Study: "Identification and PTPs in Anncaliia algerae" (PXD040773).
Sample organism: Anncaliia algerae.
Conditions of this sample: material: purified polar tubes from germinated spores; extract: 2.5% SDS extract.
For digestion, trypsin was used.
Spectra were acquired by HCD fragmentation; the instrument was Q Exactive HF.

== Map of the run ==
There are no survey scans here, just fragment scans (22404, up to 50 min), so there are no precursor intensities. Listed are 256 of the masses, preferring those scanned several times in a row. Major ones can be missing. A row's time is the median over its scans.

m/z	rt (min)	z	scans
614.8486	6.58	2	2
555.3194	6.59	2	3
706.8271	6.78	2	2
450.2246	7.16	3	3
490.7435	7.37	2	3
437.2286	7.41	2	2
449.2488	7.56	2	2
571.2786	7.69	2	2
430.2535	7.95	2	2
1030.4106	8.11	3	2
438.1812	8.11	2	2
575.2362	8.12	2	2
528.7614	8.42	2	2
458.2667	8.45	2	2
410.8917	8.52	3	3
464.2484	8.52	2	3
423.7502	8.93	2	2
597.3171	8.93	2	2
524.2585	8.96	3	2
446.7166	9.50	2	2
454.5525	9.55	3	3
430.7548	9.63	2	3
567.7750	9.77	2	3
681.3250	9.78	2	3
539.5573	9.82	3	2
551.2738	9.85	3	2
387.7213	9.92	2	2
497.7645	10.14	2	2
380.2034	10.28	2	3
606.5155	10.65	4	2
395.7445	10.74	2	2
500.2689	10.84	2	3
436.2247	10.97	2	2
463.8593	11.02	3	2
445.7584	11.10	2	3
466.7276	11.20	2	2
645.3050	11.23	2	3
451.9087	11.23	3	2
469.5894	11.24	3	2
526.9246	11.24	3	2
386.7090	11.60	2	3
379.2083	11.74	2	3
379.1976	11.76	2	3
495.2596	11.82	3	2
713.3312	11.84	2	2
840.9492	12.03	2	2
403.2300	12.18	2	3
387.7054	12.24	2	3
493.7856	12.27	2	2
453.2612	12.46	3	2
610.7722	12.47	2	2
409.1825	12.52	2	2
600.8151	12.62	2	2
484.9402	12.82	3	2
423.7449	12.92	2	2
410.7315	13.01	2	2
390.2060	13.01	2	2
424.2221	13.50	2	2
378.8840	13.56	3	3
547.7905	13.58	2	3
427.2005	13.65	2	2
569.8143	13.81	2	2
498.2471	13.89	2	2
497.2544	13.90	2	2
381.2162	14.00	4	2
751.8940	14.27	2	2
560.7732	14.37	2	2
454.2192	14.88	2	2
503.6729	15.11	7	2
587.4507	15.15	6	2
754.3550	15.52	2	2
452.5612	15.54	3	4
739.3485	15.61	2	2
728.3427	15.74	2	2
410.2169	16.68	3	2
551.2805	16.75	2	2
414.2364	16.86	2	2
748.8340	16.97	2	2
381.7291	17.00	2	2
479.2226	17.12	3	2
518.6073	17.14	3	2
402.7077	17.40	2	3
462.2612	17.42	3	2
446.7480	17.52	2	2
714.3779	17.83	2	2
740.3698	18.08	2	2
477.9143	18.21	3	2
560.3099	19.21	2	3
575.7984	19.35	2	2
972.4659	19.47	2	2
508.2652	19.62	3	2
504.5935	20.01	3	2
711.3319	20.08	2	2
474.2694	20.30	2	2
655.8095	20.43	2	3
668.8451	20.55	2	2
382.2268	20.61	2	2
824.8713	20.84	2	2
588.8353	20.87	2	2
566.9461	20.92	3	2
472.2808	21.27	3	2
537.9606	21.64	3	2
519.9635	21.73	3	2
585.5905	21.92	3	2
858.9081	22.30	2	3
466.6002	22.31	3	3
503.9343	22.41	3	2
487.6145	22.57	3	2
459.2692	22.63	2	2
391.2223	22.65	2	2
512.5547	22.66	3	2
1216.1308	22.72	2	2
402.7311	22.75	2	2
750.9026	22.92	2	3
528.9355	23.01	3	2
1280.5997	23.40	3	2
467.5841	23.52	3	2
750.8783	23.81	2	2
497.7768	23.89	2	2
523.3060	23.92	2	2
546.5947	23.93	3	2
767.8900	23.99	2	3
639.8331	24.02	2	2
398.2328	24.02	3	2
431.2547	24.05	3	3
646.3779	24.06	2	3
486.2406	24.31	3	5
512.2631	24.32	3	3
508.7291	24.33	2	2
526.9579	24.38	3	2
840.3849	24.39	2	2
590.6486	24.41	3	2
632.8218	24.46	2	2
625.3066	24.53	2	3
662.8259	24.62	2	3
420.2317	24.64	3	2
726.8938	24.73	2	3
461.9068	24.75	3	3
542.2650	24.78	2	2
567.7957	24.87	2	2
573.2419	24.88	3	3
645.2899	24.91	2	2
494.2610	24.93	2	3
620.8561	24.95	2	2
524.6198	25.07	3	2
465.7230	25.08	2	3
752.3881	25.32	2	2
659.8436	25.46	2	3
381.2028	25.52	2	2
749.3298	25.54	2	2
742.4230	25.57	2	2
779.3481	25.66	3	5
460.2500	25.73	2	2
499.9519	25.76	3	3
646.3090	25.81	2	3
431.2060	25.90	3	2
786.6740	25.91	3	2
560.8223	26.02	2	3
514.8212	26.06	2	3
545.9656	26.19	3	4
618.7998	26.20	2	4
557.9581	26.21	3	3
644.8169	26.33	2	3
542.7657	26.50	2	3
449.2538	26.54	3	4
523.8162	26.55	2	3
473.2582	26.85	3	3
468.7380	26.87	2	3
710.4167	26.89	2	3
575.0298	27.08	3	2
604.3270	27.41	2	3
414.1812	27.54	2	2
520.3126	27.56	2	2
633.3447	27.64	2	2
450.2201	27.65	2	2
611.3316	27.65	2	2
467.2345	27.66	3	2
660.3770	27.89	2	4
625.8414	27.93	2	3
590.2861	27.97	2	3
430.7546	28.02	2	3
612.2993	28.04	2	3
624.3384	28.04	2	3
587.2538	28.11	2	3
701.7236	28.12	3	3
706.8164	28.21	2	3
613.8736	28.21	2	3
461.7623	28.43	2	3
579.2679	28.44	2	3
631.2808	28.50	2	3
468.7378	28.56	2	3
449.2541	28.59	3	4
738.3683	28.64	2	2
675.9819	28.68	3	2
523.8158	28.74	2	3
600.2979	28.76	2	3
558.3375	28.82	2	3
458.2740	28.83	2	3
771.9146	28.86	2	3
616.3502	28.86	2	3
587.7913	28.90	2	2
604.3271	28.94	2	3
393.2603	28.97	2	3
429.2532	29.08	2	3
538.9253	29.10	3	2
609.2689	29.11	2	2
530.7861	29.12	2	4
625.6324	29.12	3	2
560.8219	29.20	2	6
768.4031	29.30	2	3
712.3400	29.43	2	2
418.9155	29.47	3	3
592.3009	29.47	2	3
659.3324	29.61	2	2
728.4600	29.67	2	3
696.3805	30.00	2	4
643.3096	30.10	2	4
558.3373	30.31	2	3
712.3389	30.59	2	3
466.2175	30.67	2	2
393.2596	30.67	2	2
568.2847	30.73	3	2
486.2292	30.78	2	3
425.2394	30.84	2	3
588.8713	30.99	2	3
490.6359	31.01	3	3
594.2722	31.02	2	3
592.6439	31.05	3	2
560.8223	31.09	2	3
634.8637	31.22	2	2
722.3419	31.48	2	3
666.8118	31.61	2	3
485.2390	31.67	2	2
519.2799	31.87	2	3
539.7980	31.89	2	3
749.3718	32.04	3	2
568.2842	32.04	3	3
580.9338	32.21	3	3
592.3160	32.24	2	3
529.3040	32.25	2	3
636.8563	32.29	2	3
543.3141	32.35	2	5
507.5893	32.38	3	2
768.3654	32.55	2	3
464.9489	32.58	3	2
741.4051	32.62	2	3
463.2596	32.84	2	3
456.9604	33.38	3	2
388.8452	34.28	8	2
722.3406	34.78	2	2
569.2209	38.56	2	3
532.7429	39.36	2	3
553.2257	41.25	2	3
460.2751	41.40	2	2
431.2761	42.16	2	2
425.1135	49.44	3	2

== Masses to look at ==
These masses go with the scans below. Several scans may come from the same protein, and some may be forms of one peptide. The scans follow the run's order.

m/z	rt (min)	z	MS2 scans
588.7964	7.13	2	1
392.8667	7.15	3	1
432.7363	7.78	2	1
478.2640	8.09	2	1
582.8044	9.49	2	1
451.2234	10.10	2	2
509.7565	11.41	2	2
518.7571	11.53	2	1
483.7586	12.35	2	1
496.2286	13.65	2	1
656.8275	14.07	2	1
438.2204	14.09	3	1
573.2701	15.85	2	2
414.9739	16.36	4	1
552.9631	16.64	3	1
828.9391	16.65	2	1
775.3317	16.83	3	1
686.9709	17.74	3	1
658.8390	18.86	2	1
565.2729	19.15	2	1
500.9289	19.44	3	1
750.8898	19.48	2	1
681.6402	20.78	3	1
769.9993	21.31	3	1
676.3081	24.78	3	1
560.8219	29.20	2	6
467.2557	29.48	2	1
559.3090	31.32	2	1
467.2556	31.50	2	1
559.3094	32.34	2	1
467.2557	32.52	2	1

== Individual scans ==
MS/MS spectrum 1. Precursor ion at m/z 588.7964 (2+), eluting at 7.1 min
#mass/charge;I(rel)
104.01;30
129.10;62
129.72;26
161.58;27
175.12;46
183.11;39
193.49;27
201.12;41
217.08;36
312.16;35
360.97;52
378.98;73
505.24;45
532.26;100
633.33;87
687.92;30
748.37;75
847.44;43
Candidates, best first:
#1 LSEVDKSNER: 99%
Source protein: Uncharacterized protein (H312_03104, A0A059EXN5)
Assignments:
175.12,y1+
183.11,b2-H2O+
201.12,b2+
217.08,int. SE
312.16,b3-H2O+
505.24,y4+
532.26,y9++
633.33,y5+
748.37,y6+
847.44,y7+

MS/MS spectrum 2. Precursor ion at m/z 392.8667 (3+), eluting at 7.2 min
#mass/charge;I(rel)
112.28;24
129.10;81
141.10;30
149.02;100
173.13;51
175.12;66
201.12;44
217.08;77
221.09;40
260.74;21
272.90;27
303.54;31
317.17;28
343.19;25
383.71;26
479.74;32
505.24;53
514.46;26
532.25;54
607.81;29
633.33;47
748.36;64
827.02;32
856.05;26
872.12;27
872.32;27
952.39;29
The same neutral mass as scan 1, in a different charge state and at about the same time. Shared peaks include scan 1's b2+, y1+, y4+, y5+, y6+ and y9++.
Candidates, best first:
#1 LSEVDKSNER: 99%
Source protein: Uncharacterized protein (H312_03104, A0A059EXN5)
Assignments:
173.13,a2+
175.12,y1+
201.12,b2+
317.17,y5++
479.74,y8-H2O++
505.24,y4+
532.25,y9++
633.33,y5+
748.36,y6+

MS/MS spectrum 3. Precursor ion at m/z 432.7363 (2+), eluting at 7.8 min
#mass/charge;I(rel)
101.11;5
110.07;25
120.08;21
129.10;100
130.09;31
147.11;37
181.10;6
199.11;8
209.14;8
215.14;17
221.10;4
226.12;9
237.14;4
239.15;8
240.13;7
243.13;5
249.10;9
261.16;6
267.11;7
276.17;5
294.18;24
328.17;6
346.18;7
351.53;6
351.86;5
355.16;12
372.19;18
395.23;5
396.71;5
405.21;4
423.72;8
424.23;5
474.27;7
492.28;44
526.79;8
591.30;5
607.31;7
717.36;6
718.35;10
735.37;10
Candidates, best first:
#1 KQDPTFK picked at isotope +1: 99%
Source protein: Glycoside hydrolase family 19 catalytic domain-containing protein (H312_01834, A0A059F0N9)
Assignments:
101.11,a1+
120.08,imm. F
129.10,y1-H2O+
130.09,y1-NH3+
147.11,y1+
181.10,int. PT-H2O
199.11,int. PT
226.12,b4-H2O++
239.15,b2-H2O+
240.13,b2-NH3+
276.17,y2-H2O+
294.18,y2+
355.16,b3-NH3+
372.19,b3+
395.23,y3+
423.72,p-NH3++
474.27,y4-H2O+
492.28,y4+
607.31,y5+
717.36,b6+
718.35,y6-NH3+
735.37,y6+

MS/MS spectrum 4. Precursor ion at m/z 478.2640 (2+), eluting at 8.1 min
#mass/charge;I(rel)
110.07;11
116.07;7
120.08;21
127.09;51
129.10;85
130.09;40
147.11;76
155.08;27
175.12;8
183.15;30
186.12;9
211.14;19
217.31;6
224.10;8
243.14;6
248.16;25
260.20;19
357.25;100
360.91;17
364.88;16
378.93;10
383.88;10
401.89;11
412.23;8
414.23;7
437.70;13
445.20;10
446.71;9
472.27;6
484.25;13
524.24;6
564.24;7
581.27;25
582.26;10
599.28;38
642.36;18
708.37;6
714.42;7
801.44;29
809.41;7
Candidates, best first:
#1 GPSNKDPLK: 99%
Source protein: Ribosomal protein L31e (H312_03383, A0A059EWE0)
Assignments:
127.09,a2+
129.10,y1-H2O+
130.09,y1-NH3+
147.11,y1+
155.08,b2+
183.15,int. PL-CO
211.14,int. PL
224.10,b3-H2O+
243.14,int. NK
260.20,y2+
357.25,y3+
445.20,int. SNKD
472.27,y4+
484.25,b5+
581.27,b6-H2O+
582.26,b6-NH3+
599.28,b6+
714.42,y6+
801.44,y7+
809.41,b8+

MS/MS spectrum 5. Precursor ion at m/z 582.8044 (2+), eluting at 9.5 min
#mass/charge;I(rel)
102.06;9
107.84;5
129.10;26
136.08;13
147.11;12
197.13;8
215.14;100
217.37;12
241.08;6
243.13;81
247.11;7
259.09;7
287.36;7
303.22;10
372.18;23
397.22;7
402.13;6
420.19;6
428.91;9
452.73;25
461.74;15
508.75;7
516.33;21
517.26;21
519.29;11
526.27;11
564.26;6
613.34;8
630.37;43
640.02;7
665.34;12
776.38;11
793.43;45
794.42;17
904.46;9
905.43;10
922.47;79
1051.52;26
Candidates, best first:
#1 LEEYNNVRK: 99%
Source protein: Glycoside hydrolase family 19 catalytic domain-containing protein (H312_01834, A0A059F0N9)
Assignments:
102.06,imm. E
129.10,y1-H2O+
136.08,imm. Y
147.11,y1+
215.14,a2+
241.08,int. EE-H2O
243.13,b2+
259.09,int. EE
303.22,y2+
372.18,b3+
397.22,y6++
452.73,y7-H2O++
461.74,y7++
516.33,y4+
517.26,y8-H2O++
526.27,y8++
613.34,y5-NH3+
630.37,y5+
793.43,y6+
904.46,y7-H2O+
922.47,y7+
1051.52,y8+

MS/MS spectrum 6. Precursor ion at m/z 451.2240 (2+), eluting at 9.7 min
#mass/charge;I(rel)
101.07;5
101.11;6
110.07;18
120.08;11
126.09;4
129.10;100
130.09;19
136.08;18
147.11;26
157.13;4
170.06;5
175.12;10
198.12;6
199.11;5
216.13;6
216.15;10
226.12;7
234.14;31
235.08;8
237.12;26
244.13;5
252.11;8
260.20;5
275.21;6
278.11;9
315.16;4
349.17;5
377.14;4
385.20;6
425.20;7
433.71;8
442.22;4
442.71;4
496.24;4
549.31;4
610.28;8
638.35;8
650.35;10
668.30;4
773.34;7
Candidates, best first:
#1 KYNFDSK: 99%
Source protein: phenylalanine--tRNA ligase (H312_00853, A0A059F3A1)
Assignments:
101.11,a1+
120.08,imm. F
129.10,y1-H2O+
130.09,y1-NH3+
136.08,imm. Y
147.11,y1+
216.13,y2-H2O+
234.14,y2+
349.17,y3+
377.14,int. NFD
442.22,p-H2O++
442.71,p-NH3++
496.24,y4+
610.28,y5+
668.30,b5+
773.34,y6+

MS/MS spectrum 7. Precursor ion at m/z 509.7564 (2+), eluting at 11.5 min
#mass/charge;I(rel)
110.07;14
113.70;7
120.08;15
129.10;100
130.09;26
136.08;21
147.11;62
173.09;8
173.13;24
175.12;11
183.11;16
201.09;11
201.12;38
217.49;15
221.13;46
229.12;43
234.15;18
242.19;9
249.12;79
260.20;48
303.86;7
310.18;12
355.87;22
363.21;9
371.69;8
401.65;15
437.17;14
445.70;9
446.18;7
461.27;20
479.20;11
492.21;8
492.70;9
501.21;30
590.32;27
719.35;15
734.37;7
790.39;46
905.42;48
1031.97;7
Candidates, best first:
#1 IDAEESNIK: 99%
Source protein: Uncharacterized protein (H312_03104, A0A059EXN5)
Assignments:
129.10,y1-H2O+
130.09,y1-NH3+
147.11,y1+
201.12,a2+
229.12,b2+
242.19,y2-H2O+
260.20,y2+
461.27,y4+
590.32,y5+
719.35,y6+
790.39,y7+
905.42,y8+

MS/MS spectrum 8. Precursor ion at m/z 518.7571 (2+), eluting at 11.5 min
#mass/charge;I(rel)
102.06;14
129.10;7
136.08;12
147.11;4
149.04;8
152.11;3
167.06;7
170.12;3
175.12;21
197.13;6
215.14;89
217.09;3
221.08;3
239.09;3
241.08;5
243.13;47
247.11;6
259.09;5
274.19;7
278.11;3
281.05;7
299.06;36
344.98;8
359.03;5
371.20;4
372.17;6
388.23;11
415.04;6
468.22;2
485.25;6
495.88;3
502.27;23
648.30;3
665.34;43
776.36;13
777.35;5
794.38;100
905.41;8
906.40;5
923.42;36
Relative to scan 5, the neutral mass is about 128.09 Da lighter. The peaks in common include that scan's b2+. Moved by the same mass: that scan's y2+ to 175.12 (y1+ here), y4+ to 388.23 (y3+ here), y5+ to 502.27 (y4+ here), y6+ to 665.34 (y5+ here), y7+ to 794.38 (y6+ here).
Candidates, best first:
#1 LEEYNNVR: 99%
Source protein: Glycoside hydrolase family 19 catalytic domain-containing protein (H312_01834, A0A059F0N9)
Assignments:
102.06,imm. E
136.08,imm. Y
175.12,y1+
215.14,a2+
241.08,int. EE-H2O
243.13,b2+
259.09,int. EE
274.19,y2+
278.11,int. YN
371.20,y3-NH3+
388.23,y3+
485.25,y4-NH3+
502.27,y4+
648.30,y5-NH3+
665.34,y5+
776.36,y6-H2O+
777.35,y6-NH3+
794.38,y6+
905.41,y7-H2O+
906.40,y7-NH3+
923.42,y7+

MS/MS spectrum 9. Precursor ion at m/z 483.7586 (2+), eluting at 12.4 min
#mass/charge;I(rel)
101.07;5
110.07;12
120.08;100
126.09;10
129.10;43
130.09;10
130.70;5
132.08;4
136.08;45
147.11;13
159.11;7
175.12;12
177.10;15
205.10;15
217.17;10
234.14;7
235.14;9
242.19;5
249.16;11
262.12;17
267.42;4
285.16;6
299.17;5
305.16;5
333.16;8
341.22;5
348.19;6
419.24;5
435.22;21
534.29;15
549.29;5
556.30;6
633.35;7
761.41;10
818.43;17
Candidates, best first:
#1 FGGAVVSNSK picked at isotope +1: 99%
Source protein: Uncharacterized protein (H312_03104, A0A059EXN5)
Assignments:
120.08,imm. F
129.10,y1-H2O+
130.09,y1-NH3+
147.11,y1+
177.10,a2+
205.10,b2+
234.14,y2+
262.12,b3+
285.16,int. GGAV
305.16,a4+
333.16,b4+
348.19,y3+
435.22,y4+
534.29,y5+
633.35,y6+
761.41,y8+
818.43,y9+

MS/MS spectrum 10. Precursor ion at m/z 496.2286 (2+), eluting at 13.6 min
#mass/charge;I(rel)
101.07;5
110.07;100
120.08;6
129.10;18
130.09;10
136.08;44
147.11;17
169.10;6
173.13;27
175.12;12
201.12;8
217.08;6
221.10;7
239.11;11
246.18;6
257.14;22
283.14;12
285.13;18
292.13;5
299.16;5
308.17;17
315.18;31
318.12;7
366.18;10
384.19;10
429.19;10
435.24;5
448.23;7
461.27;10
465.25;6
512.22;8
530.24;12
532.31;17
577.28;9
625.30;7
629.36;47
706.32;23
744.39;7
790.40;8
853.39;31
Candidates, best first:
#1 HFEELC[Carbamidomethyl]R picked at isotope +1: 99%
Source protein: Uncharacterized protein (H312_00736, A0A059F404)
Assignments:
110.07,imm. H
120.08,imm. F
175.12,y1+
257.14,a2+
285.13,b2+
318.12,y2-NH3+
448.23,y3+
577.28,y4+
706.32,y5+
853.39,y6+

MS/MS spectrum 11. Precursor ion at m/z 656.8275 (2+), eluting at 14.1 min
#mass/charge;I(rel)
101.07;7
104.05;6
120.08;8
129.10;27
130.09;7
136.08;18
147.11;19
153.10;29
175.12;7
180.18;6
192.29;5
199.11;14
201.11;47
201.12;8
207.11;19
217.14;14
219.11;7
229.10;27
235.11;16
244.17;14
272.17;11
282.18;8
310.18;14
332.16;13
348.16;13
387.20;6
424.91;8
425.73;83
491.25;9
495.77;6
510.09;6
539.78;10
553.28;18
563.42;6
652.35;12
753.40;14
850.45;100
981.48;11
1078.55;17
Candidates, best first:
#1 YAPMPTVGSHPR: 99%
Source protein: Uncharacterized protein (H312_03104, A0A059EXN5)
Assignments:
104.05,imm. M
136.08,imm. Y
175.12,y1+
199.11,int. PT
201.11,int. PM-CO
201.12,int. TV
207.11,a2+
229.10,int. PM
235.11,b2+
272.17,y2+
332.16,b3+
425.73,y8++
491.25,y9++
539.78,y10++
553.28,y5+
652.35,y6+
753.40,y7+
850.45,y8+
1078.55,y10+

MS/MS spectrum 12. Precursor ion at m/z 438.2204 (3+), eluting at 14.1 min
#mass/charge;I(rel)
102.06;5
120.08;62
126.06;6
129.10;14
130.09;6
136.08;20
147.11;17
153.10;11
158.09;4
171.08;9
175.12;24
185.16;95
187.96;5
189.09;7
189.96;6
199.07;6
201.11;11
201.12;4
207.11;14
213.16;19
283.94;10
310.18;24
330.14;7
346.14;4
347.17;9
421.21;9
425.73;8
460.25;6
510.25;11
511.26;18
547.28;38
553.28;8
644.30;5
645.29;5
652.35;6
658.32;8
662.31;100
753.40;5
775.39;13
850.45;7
The same neutral mass as scan 11, at another charge and at about the same time. Shared peaks include that scan's y1+, y5+, y6+, y7+, y8+ and y8++.
Candidates, best first:
#1 YAPMPTVGSHPR: 90%
Source protein: Uncharacterized protein (H312_03104, A0A059EXN5)
Assignments:
136.08,imm. Y
158.09,y1-NH3+
175.12,y1+
207.11,a2+
425.73,y8++
553.28,y5+
652.35,y6+
753.40,y7+
850.45,y8+

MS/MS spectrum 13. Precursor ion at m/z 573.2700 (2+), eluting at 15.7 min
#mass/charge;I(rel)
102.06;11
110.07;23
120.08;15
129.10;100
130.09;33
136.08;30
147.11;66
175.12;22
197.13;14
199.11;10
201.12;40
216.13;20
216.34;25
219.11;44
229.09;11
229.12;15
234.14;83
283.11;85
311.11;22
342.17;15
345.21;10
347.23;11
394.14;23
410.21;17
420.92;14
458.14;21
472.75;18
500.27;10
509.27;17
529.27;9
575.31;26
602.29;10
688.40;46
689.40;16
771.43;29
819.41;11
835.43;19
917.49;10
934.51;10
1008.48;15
Candidates, best first:
#1 M[Oxidation]YM[Oxidation]LNNISK: 99%
Source protein: Uncharacterized protein (H312_01493, A0A059F269)
Assignments:
129.10,y1-H2O+
130.09,y1-NH3+
136.08,imm. Y
147.11,y1+
201.12,int. IS
216.13,y2-H2O+
229.09,int. NN
234.14,y2+
283.11,a2+
311.11,b2+
342.17,int. LNN
347.23,y3+
394.14,b3-CH4SO+
458.14,b3+
575.31,y5+
688.40,y6+
771.43,y7-CH4SO+
835.43,y7+

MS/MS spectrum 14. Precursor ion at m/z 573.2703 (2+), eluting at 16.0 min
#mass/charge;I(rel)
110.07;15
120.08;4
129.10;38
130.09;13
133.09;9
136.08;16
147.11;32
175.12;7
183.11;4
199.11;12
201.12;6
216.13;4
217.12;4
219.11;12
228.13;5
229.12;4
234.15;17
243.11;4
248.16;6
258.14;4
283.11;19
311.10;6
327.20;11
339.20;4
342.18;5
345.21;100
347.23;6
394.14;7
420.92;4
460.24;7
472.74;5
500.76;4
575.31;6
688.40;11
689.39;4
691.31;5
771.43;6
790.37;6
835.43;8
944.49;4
Same precursor as scan 13 and at about the same time. Shared peaks include that scan's b2+, y1+, y2+, y3+, y5+, y6+ and y7+.
Candidates, best first:
#1 M[Oxidation]YM[Oxidation]LNNISK: 99%
Source protein: Uncharacterized protein (H312_01493, A0A059F269)
Assignments:
129.10,y1-H2O+
130.09,y1-NH3+
136.08,imm. Y
147.11,y1+
216.13,y2-H2O+
217.12,y2-NH3+
234.15,y2+
283.11,a2+
311.10,b2+
342.18,int. LNN
347.23,y3+
394.14,b3-CH4SO+
575.31,y5+
688.40,y6+
771.43,y7-CH4SO+
835.43,y7+

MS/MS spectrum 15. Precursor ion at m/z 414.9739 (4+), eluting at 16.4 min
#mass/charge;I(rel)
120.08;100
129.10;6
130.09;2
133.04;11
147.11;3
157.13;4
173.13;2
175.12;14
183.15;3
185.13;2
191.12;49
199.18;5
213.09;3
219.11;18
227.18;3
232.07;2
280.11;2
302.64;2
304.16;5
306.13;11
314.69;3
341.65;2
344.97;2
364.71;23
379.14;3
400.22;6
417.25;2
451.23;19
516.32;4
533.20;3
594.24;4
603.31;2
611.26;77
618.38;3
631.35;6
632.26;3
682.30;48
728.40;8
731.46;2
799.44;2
Candidates, best first:
#1 C[Carbamidomethyl]KDEVLLAPDVNKR: 99%
Source protein: Ribosomal protein L31e (H312_03383, A0A059EWE0)
Assignments:
133.04,a1+
175.12,y1+
364.71,y6++
400.22,y7++
417.25,y3+
516.32,y4+
533.20,b4+
631.35,y5+
728.40,y6+
799.44,y7+

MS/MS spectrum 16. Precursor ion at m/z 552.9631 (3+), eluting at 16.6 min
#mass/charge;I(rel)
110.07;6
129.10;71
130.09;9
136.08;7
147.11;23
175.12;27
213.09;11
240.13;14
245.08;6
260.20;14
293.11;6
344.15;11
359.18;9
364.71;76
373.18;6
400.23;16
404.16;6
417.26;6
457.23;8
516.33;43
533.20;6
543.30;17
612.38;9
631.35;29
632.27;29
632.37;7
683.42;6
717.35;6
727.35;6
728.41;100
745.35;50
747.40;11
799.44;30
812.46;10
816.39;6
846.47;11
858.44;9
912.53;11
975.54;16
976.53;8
The same neutral mass as scan 15, in a different charge state and at about the same time. Shared peaks include that scan's y1+, y3+, y4+, y5+, y6+, y6++, y7+ and y7++.
Candidates, best first:
#1 C[Carbamidomethyl]KDEVLLAPDVNKR: 99%
Source protein: Ribosomal protein L31e (H312_03383, A0A059EWE0)
Assignments:
175.12,y1+
213.09,int. PD
245.08,int. DE
344.15,int. DEV
364.71,y6++
373.18,b6++
400.23,y7++
404.16,b3+
417.26,y3+
457.23,int. DEVL
516.33,y4+
533.20,b4+
631.35,y5+
632.27,b5+
727.35,b6-H2O+
728.41,y6+
745.35,b6+
799.44,y7+
858.44,b7+
912.53,y8+

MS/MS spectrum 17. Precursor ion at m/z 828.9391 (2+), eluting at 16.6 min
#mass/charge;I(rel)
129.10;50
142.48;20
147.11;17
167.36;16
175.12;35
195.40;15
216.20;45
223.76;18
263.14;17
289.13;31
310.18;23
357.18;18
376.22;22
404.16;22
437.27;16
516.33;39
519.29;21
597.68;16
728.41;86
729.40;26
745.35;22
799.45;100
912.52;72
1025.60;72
Same neutral mass as scan 15, in a different charge state and at about the same time. The peaks in common include that scan's y1+, y4+, y6+ and y7+.
Candidates, best first:
#1 C[Carbamidomethyl]KDEVLLAPDVNKR: 98%
Source protein: Ribosomal protein L31e (H312_03383, A0A059EWE0)
Assignments:
175.12,y1+
289.13,b2+
404.16,b3+
516.33,y4+
728.41,y6+
745.35,b6+
799.45,y7+
912.52,y8+
1025.60,y9+

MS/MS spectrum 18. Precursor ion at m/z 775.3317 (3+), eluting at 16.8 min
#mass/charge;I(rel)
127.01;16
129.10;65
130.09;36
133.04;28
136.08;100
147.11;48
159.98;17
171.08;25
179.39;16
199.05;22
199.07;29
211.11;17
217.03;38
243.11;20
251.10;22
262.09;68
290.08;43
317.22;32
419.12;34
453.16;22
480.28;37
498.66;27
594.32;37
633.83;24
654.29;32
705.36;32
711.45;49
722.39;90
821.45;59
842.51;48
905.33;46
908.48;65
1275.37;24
Candidates, best first:
#1 C[Carbamidomethyl]EENKEDYSNM[Oxidation]SVQNYGIK: 99%
Source protein: 60S ribosomal protein L20 (H312_02000, A0A059F0B7)
Assignments:
129.10,y1-H2O+
130.09,y1-NH3+
133.04,a1+
136.08,imm. Y
147.11,y1+
243.11,int. QN
251.10,int. YS
262.09,a2+
290.08,b2+
317.22,y3+
419.12,b3+
453.16,b7++
480.28,y4+
594.32,y5+
705.36,y6-NH3+
722.39,y6+
821.45,y7+
905.33,b7+
908.48,y8+

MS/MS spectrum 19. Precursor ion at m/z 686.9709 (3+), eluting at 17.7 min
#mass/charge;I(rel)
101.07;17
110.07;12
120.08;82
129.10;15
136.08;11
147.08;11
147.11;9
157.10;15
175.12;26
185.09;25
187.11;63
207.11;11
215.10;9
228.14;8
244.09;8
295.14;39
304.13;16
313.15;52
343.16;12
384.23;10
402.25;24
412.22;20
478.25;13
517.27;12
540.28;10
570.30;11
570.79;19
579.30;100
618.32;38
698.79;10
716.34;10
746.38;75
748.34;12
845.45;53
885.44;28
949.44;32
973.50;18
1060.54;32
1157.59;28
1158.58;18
Candidates, best first:
#1 SSFNQVM[Oxidation]YHPSSNELM[Oxidation]R: 90%
Source protein: 40S ribosomal protein S8 (H312_01716, A0A059F1A0)
Assignments:
101.07,imm. Q
110.07,imm. H
120.08,imm. F
136.08,imm. Y
147.08,a2+
175.12,y1+
304.13,b3-H2O+
698.79,y11++
716.34,y12-CH4SO++
748.34,y12++
885.44,y8-CH4SO+
949.44,y8+

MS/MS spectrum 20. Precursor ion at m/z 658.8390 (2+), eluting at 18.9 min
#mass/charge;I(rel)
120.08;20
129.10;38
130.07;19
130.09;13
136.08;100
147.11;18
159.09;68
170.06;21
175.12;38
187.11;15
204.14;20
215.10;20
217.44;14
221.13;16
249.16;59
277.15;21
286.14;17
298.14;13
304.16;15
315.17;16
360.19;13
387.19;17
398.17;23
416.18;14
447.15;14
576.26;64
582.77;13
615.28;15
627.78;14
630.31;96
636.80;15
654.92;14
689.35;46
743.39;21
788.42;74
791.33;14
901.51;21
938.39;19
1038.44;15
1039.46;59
Candidates, best first:
#1 VDNSIVIGDQEK: 99%
Source protein: Uncharacterized protein (H312_03104, A0A059EXN5)
Assignments:
129.10,y1-H2O+
130.09,y1-NH3+
147.11,y1+
187.11,a2+
215.10,b2+
286.14,int. IGD
315.17,int. NSI
387.19,y3-NH3+
398.17,b4-H2O+
416.18,b4+
576.26,y5+
689.35,y6+
788.42,y7+
901.51,y8+

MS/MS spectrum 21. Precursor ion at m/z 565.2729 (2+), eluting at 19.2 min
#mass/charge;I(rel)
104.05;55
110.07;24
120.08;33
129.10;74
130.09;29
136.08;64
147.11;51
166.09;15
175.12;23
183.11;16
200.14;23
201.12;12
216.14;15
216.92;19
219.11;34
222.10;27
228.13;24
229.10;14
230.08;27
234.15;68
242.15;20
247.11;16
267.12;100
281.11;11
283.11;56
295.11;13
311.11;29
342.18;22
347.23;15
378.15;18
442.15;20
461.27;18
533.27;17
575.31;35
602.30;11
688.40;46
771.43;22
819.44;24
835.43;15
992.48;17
Relative to scan 13, the neutral mass is about 15.99 Da lighter. Recurring here: that scan's b2+, y1+, y2+, y3+, y5+ and y6+. Shifted by that mass: scan 13's b3+ to 442.15, y7+ to 819.44.
Candidates, best first:
#1 M[Oxidation]YMLNNISK: 60%
#2 MYM[Oxidation]LNNISK: 40%
Source protein: Uncharacterized protein (H312_01493, A0A059F269)
Assignments (first sequence):
104.05,imm. M
129.10,y1-H2O+
130.09,y1-NH3+
136.08,imm. Y
147.11,y1+
183.11,int. IS-H2O
200.14,int. LN-CO
201.12,int. IS
216.14,y2-H2O+
228.13,int. LN
229.10,int. NN
234.15,y2+
247.11,b2-CH4SO+
267.12,int. YM-CO
283.11,a2+
295.11,int. YM
311.11,b2+
342.18,int. LNN
347.23,y3+
378.15,b3-CH4SO+
442.15,b3+
461.27,y4+
533.27,p-CH4SO++
575.31,y5+
688.40,y6+
819.44,y7+

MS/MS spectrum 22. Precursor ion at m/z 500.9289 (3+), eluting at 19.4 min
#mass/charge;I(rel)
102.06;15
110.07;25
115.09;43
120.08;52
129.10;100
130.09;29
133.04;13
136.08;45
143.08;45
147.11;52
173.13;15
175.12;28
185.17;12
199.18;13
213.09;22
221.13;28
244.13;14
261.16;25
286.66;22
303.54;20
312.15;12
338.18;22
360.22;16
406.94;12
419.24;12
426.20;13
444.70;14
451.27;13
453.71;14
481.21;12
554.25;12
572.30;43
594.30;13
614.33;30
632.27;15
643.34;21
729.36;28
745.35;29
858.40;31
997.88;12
Against scan 17, the neutral mass is about 156.10 Da lighter. The peaks in common include scan 17's b6+. Moved by the same mass: that scan's y4+ to 360.22 (y3+ here), y6+ to 572.30 (y5+ here), y7+ to 643.34 (y6+ here).
Candidates, best first:
#1 C[Carbamidomethyl]KDEVLLAPDVNK: 99%
Source protein: Ribosomal protein L31e (H312_03383, A0A059EWE0)
Assignments:
102.06,imm. E
129.10,y1-H2O+
130.09,y1-NH3+
133.04,a1+
147.11,y1+
244.13,y2-NH3+
261.16,y2+
286.66,y5++
360.22,y3+
426.20,int. PDVN
572.30,y5+
632.27,b5+
643.34,y6+
745.35,b6+

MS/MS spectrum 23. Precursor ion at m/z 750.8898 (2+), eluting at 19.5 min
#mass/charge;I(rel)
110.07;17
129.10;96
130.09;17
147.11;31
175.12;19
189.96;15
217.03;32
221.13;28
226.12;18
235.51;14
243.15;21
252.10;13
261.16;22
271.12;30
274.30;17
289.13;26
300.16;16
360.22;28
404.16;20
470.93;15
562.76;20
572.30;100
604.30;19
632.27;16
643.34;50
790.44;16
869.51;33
Same neutral mass as scan 22, in a different charge state and at about the same time. Recurring here: that scan's b5+, y1+, y2+, y3+, y5+ and y6+.
Candidates, best first:
#1 C[Carbamidomethyl]KDEVLLAPDVNK: 99%
Source protein: Ribosomal protein L31e (H312_03383, A0A059EWE0)
Assignments:
129.10,y1-H2O+
130.09,y1-NH3+
147.11,y1+
243.15,y2-H2O+
261.16,y2+
271.12,b2-H2O+
289.13,b2+
360.22,y3+
404.16,b3+
562.76,b10-NH3++
572.30,y5+
632.27,b5+
643.34,y6+
869.51,y8+

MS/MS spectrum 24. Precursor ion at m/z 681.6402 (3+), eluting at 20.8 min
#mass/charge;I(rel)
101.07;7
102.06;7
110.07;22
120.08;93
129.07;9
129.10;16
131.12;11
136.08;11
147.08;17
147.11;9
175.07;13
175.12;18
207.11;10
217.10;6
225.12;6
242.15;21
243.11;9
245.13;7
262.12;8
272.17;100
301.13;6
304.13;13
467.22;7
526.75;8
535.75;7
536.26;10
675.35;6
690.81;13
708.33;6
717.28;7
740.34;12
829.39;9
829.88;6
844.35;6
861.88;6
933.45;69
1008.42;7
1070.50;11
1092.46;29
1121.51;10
Against scan 19, the neutral mass is about 15.99 Da lighter. Recurring here: that scan's y1+. Moved by the same mass, divided by the ion's charge: scan 19's y8+ to 933.45, y11++ to 690.81, y12++ to 740.34.
Candidates, best first:
#1 SSFNQVM[Oxidation]YHPSSNELMR: 90%
Source protein: 40S ribosomal protein S8 (H312_01716, A0A059F1A0)
Assignments:
101.07,imm. Q
102.06,imm. E
110.07,imm. H
120.08,imm. F
136.08,imm. Y
147.08,a2+
175.07,b2+
175.12,y1+
243.11,int. NQ
262.12,int. FN
301.13,int. YH
304.13,b3-H2O+
467.22,y8++
526.75,y9-H2O++
535.75,y9++
690.81,y11++
740.34,y12++
933.45,y8+
1070.50,y9+
1092.46,b9-H2O+

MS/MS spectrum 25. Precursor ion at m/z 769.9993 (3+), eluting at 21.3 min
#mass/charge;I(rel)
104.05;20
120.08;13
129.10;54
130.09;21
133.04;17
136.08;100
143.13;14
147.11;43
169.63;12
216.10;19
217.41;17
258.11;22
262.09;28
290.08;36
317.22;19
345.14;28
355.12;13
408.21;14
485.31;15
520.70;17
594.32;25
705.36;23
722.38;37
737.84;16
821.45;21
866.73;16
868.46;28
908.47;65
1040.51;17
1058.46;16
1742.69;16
Compared with scan 18, this peptide measures about 16.00 Da lighter. Shared peaks include scan 18's b2+, y1+, y3+, y5+, y6+, y7+ and y8+.
Candidates, best first:
#1 C[Carbamidomethyl]EENKEDYSNMSVQNYGIK: 90%
Source protein: 60S ribosomal protein L20 (H312_02000, A0A059F0B7)
Assignments:
104.05,imm. M
129.10,y1-H2O+
130.09,y1-NH3+
133.04,a1+
136.08,imm. Y
147.11,y1+
262.09,a2+
290.08,b2+
317.22,y3+
594.32,y5+
705.36,y6-NH3+
722.38,y6+
821.45,y7+
908.47,y8+

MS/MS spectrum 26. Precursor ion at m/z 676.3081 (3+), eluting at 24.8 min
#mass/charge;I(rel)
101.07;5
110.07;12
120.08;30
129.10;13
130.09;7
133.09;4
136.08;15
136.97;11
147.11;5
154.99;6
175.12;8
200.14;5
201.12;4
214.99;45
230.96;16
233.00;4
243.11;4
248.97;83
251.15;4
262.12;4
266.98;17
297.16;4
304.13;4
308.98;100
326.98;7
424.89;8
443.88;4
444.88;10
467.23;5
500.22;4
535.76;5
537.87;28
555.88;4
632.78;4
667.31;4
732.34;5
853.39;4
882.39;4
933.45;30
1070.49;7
Against scan 24, this peptide measures about 16.00 Da lighter. Recurring here: that scan's y1+, y8+, y8++, y9+ and y9++. Moved by the same mass, divided by the ion's charge: that scan's y12++ to 732.34.
Candidates, best first:
#1 SSFNQVMYHPSSNELMR: 90%
Source protein: 40S ribosomal protein S8 (H312_01716, A0A059F1A0)
Assignments:
101.07,imm. Q
110.07,imm. H
120.08,imm. F
136.08,imm. Y
175.12,y1+
304.13,b3-H2O+
467.23,y8++
535.76,y9++
732.34,y12++
853.39,y14++
933.45,y8+
1070.49,y9+

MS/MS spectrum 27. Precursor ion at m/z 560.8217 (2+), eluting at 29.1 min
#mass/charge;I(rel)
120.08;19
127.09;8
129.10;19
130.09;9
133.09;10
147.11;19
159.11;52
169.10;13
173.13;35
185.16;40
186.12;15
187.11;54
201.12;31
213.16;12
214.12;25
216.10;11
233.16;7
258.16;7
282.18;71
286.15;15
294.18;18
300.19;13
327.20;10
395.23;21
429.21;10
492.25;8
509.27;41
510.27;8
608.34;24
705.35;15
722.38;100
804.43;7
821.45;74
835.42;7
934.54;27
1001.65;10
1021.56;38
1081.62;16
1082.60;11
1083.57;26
Candidates, best first:
#1 VSLVNVNTFK: 99%
Source protein: Ribosomal protein L31e (H312_03383, A0A059EWE0)
Assignments:
120.08,imm. F
129.10,y1-H2O+
130.09,y1-NH3+
147.11,y1+
159.11,a2+
169.10,b2-H2O+
173.13,int. SL-CO
185.16,int. LV-CO
186.12,int. VN-CO
187.11,b2+
201.12,int. SL
213.16,int. LV
214.12,int. VN
216.10,int. NT
282.18,b3-H2O+
294.18,y2+
300.19,b3+
327.20,int. LVN
395.23,y3+
429.21,int. NVNT
492.25,y4-NH3+
509.27,y4+
608.34,y5+
705.35,y6-NH3+
722.38,y6+
804.43,y7-NH3+
821.45,y7+
934.54,y8+
1021.56,y9+

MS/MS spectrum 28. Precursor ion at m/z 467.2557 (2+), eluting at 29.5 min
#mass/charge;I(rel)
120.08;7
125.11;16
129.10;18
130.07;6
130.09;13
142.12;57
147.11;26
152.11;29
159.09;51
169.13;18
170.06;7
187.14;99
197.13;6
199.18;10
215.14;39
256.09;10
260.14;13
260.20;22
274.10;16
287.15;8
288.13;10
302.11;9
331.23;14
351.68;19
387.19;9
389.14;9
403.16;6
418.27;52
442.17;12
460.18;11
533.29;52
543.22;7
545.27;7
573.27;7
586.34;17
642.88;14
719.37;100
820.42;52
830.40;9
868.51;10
Candidates, best first:
#1 LTWDSALK: 99%
Source protein: Glycoside hydrolase family 19 catalytic domain-containing protein (H312_01834, A0A059F0N9)
Assignments:
129.10,y1-H2O+
130.09,y1-NH3+
147.11,y1+
159.09,imm. W
187.14,a2+
197.13,b2-H2O+
215.14,b2+
256.09,int. DSA-H2O
260.20,y2+
274.10,int. DSA
302.11,int. WD
331.23,y3+
351.68,y6-NH3++
387.19,int. DSAL
389.14,int. WDS
403.16,int. TWD
418.27,y4+
460.18,int. WDSA
533.29,y5+
719.37,y6+
820.42,y7+

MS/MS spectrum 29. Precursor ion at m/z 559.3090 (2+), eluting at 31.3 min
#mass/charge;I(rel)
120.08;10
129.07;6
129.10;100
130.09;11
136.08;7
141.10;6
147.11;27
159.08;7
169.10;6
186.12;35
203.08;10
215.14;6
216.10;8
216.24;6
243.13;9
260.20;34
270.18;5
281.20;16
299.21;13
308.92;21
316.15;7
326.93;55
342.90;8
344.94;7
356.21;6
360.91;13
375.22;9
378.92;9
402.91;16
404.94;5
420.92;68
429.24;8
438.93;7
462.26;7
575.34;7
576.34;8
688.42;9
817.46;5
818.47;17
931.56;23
Candidates, best first:
#1 TNDSLIVDIK: 90%
Source protein: Uncharacterized protein (H312_03104, A0A059EXN5)
Assignments:
129.10,y1-H2O+
130.09,y1-NH3+
147.11,y1+
216.10,b2+
260.20,y2+
375.22,y3+

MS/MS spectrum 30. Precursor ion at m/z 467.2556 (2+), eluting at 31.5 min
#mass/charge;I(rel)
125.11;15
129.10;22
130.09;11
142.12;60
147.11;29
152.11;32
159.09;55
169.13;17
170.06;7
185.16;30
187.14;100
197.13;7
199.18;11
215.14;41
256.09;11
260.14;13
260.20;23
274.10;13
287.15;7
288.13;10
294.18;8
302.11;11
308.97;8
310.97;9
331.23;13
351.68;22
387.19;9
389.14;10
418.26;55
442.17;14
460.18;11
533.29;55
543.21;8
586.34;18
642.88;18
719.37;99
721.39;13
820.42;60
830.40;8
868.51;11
The same precursor as scan 28, but 2 min later. Shared peaks include that scan's b2+, y1+, y2+, y3+, y4+, y5+, y6+ and y7+.
Candidates, best first:
#1 LTWDSALK: 99%
Source protein: Glycoside hydrolase family 19 catalytic domain-containing protein (H312_01834, A0A059F0N9)
Assignments:
129.10,y1-H2O+
130.09,y1-NH3+
147.11,y1+
159.09,imm. W
187.14,a2+
197.13,b2-H2O+
215.14,b2+
256.09,int. DSA-H2O
260.20,y2+
274.10,int. DSA
302.11,int. WD
331.23,y3+
351.68,y6-NH3++
387.19,int. DSAL
389.14,int. WDS
418.26,y4+
460.18,int. WDSA
533.29,y5+
719.37,y6+
820.42,y7+

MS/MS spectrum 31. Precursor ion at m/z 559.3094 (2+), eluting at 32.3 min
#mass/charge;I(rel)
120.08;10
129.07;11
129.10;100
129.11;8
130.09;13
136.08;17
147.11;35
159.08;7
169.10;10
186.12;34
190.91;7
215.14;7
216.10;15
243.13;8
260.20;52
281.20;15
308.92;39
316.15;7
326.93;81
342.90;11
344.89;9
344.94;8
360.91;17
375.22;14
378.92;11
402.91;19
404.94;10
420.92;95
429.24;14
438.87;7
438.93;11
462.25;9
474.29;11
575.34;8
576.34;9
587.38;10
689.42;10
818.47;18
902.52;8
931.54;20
Same precursor as scan 29. Shared peaks include scan 29's b2+, y1+, y2+ and y3+.
Candidates, best first:
#1 TNDSLIVDIK: 99%
Source protein: Uncharacterized protein (H312_03104, A0A059EXN5)
Assignments:
129.10,y1-H2O+
130.09,y1-NH3+
147.11,y1+
216.10,b2+
260.20,y2+
375.22,y3+
474.29,y4+
587.38,y5+
902.52,y8+

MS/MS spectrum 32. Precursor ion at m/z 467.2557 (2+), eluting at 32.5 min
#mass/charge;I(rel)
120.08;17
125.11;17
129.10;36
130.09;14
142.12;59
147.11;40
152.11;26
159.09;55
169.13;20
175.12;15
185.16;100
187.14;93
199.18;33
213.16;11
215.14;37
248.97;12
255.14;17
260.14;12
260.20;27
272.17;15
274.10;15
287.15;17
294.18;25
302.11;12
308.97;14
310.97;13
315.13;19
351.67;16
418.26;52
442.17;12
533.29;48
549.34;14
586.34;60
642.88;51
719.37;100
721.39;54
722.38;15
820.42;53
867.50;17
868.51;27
The same precursor as scan 28, but 3 min later. Shared peaks include that scan's b2+, y1+, y2+, y4+, y5+, y6+ and y7+.
Candidates, best first:
#1 LTWDSALK: 95%
Source protein: Glycoside hydrolase family 19 catalytic domain-containing protein (H312_01834, A0A059F0N9)
Assignments:
129.10,y1-H2O+
130.09,y1-NH3+
147.11,y1+
159.09,imm. W
187.14,a2+
215.14,b2+
260.20,y2+
274.10,int. DSA
302.11,int. WD
351.67,y6-NH3++
418.26,y4+
533.29,y5+
719.37,y6+
820.42,y7+

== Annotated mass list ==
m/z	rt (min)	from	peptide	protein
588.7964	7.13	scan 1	LSEVDKSNER	Uncharacterized protein (A0A059EXN5)
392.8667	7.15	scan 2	LSEVDKSNER	Uncharacterized protein (A0A059EXN5)
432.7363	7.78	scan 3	KQDPTFK picked at isotope +1	Glycoside hydrolase family 19 catalytic domain-containing protein (A0A059F0N9)
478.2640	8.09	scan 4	GPSNKDPLK	Ribosomal protein L31e (A0A059EWE0)
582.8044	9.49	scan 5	LEEYNNVRK	Glycoside hydrolase family 19 catalytic domain-containing protein (A0A059F0N9)
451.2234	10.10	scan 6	KYNFDSK	phenylalanine--tRNA ligase (A0A059F3A1)
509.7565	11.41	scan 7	IDAEESNIK	Uncharacterized protein (A0A059EXN5)
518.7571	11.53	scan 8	LEEYNNVR	Glycoside hydrolase family 19 catalytic domain-containing protein (A0A059F0N9)
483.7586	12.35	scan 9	FGGAVVSNSK picked at isotope +1	Uncharacterized protein (A0A059EXN5)
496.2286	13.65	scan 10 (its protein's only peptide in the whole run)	HFEELC[Carbamidomethyl]R picked at isotope +1	Uncharacterized protein (A0A059F404) (rests on one peptide)
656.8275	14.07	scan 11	YAPMPTVGSHPR	Uncharacterized protein (A0A059EXN5)
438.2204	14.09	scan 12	YAPMPTVGSHPR	Uncharacterized protein (A0A059EXN5)
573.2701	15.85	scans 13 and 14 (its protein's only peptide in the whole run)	M[Oxidation]YM[Oxidation]LNNISK	Uncharacterized protein (A0A059F269) (rests on one peptide)
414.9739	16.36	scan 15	C[Carbamidomethyl]KDEVLLAPDVNKR	Ribosomal protein L31e (A0A059EWE0)
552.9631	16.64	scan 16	C[Carbamidomethyl]KDEVLLAPDVNKR	Ribosomal protein L31e (A0A059EWE0)
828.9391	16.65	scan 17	C[Carbamidomethyl]KDEVLLAPDVNKR	Ribosomal protein L31e (A0A059EWE0)
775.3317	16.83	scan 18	C[Carbamidomethyl]EENKEDYSNM[Oxidation]SVQNYGIK	60S ribosomal protein L20 (A0A059F0B7)
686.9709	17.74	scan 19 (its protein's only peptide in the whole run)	SSFNQVM[Oxidation]YHPSSNELM[Oxidation]R	40S ribosomal protein S8 (A0A059F1A0) (rests on one peptide)
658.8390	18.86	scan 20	VDNSIVIGDQEK	Uncharacterized protein (A0A059EXN5)
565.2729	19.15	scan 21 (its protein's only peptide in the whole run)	M[Oxidation]YMLNNISK (site uncertain)	Uncharacterized protein (A0A059F269) (rests on one peptide)
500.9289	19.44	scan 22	C[Carbamidomethyl]KDEVLLAPDVNK	Ribosomal protein L31e (A0A059EWE0)
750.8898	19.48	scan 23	C[Carbamidomethyl]KDEVLLAPDVNK	Ribosomal protein L31e (A0A059EWE0)
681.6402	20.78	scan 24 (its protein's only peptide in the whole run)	SSFNQVM[Oxidation]YHPSSNELMR	40S ribosomal protein S8 (A0A059F1A0) (rests on one peptide)
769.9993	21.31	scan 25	C[Carbamidomethyl]EENKEDYSNMSVQNYGIK	60S ribosomal protein L20 (A0A059F0B7)
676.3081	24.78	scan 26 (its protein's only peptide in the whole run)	SSFNQVMYHPSSNELMR	40S ribosomal protein S8 (A0A059F1A0) (rests on one peptide)
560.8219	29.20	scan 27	VSLVNVNTFK	Ribosomal protein L31e (A0A059EWE0)
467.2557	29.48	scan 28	LTWDSALK	Glycoside hydrolase family 19 catalytic domain-containing protein (A0A059F0N9)
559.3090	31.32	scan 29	TNDSLIVDIK	Uncharacterized protein (A0A059EXN5)
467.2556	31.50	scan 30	LTWDSALK	Glycoside hydrolase family 19 catalytic domain-containing protein (A0A059F0N9)
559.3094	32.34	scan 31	TNDSLIVDIK	Uncharacterized protein (A0A059EXN5)
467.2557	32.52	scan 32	LTWDSALK	Glycoside hydrolase family 19 catalytic domain-containing protein (A0A059F0N9)

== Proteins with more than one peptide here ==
- Scans 1, 2, 7, 9, 11, 12, 20, 29 and 31: 6 peptides of Uncharacterized protein (H312_03104, A0A059EXN5). These scans cover residues 27-38, 114-122, 156-165, 222-233 and 246-265 of its 271 residues.
- Scans 3, 5, 8, 28, 30 and 32: 4 peptides of Glycoside hydrolase family 19 catalytic domain-containing protein (H312_01834, A0A059F0N9). These scans cover residues 215-229 and 252-260 of its 320 residues.
- Scans 4, 15, 16, 17, 22, 23 and 27: 4 peptides of Ribosomal protein L31e (H312_03383, A0A059EWE0). These scans cover residues 48-61, 81-89 and 94-103 of its 112 residues.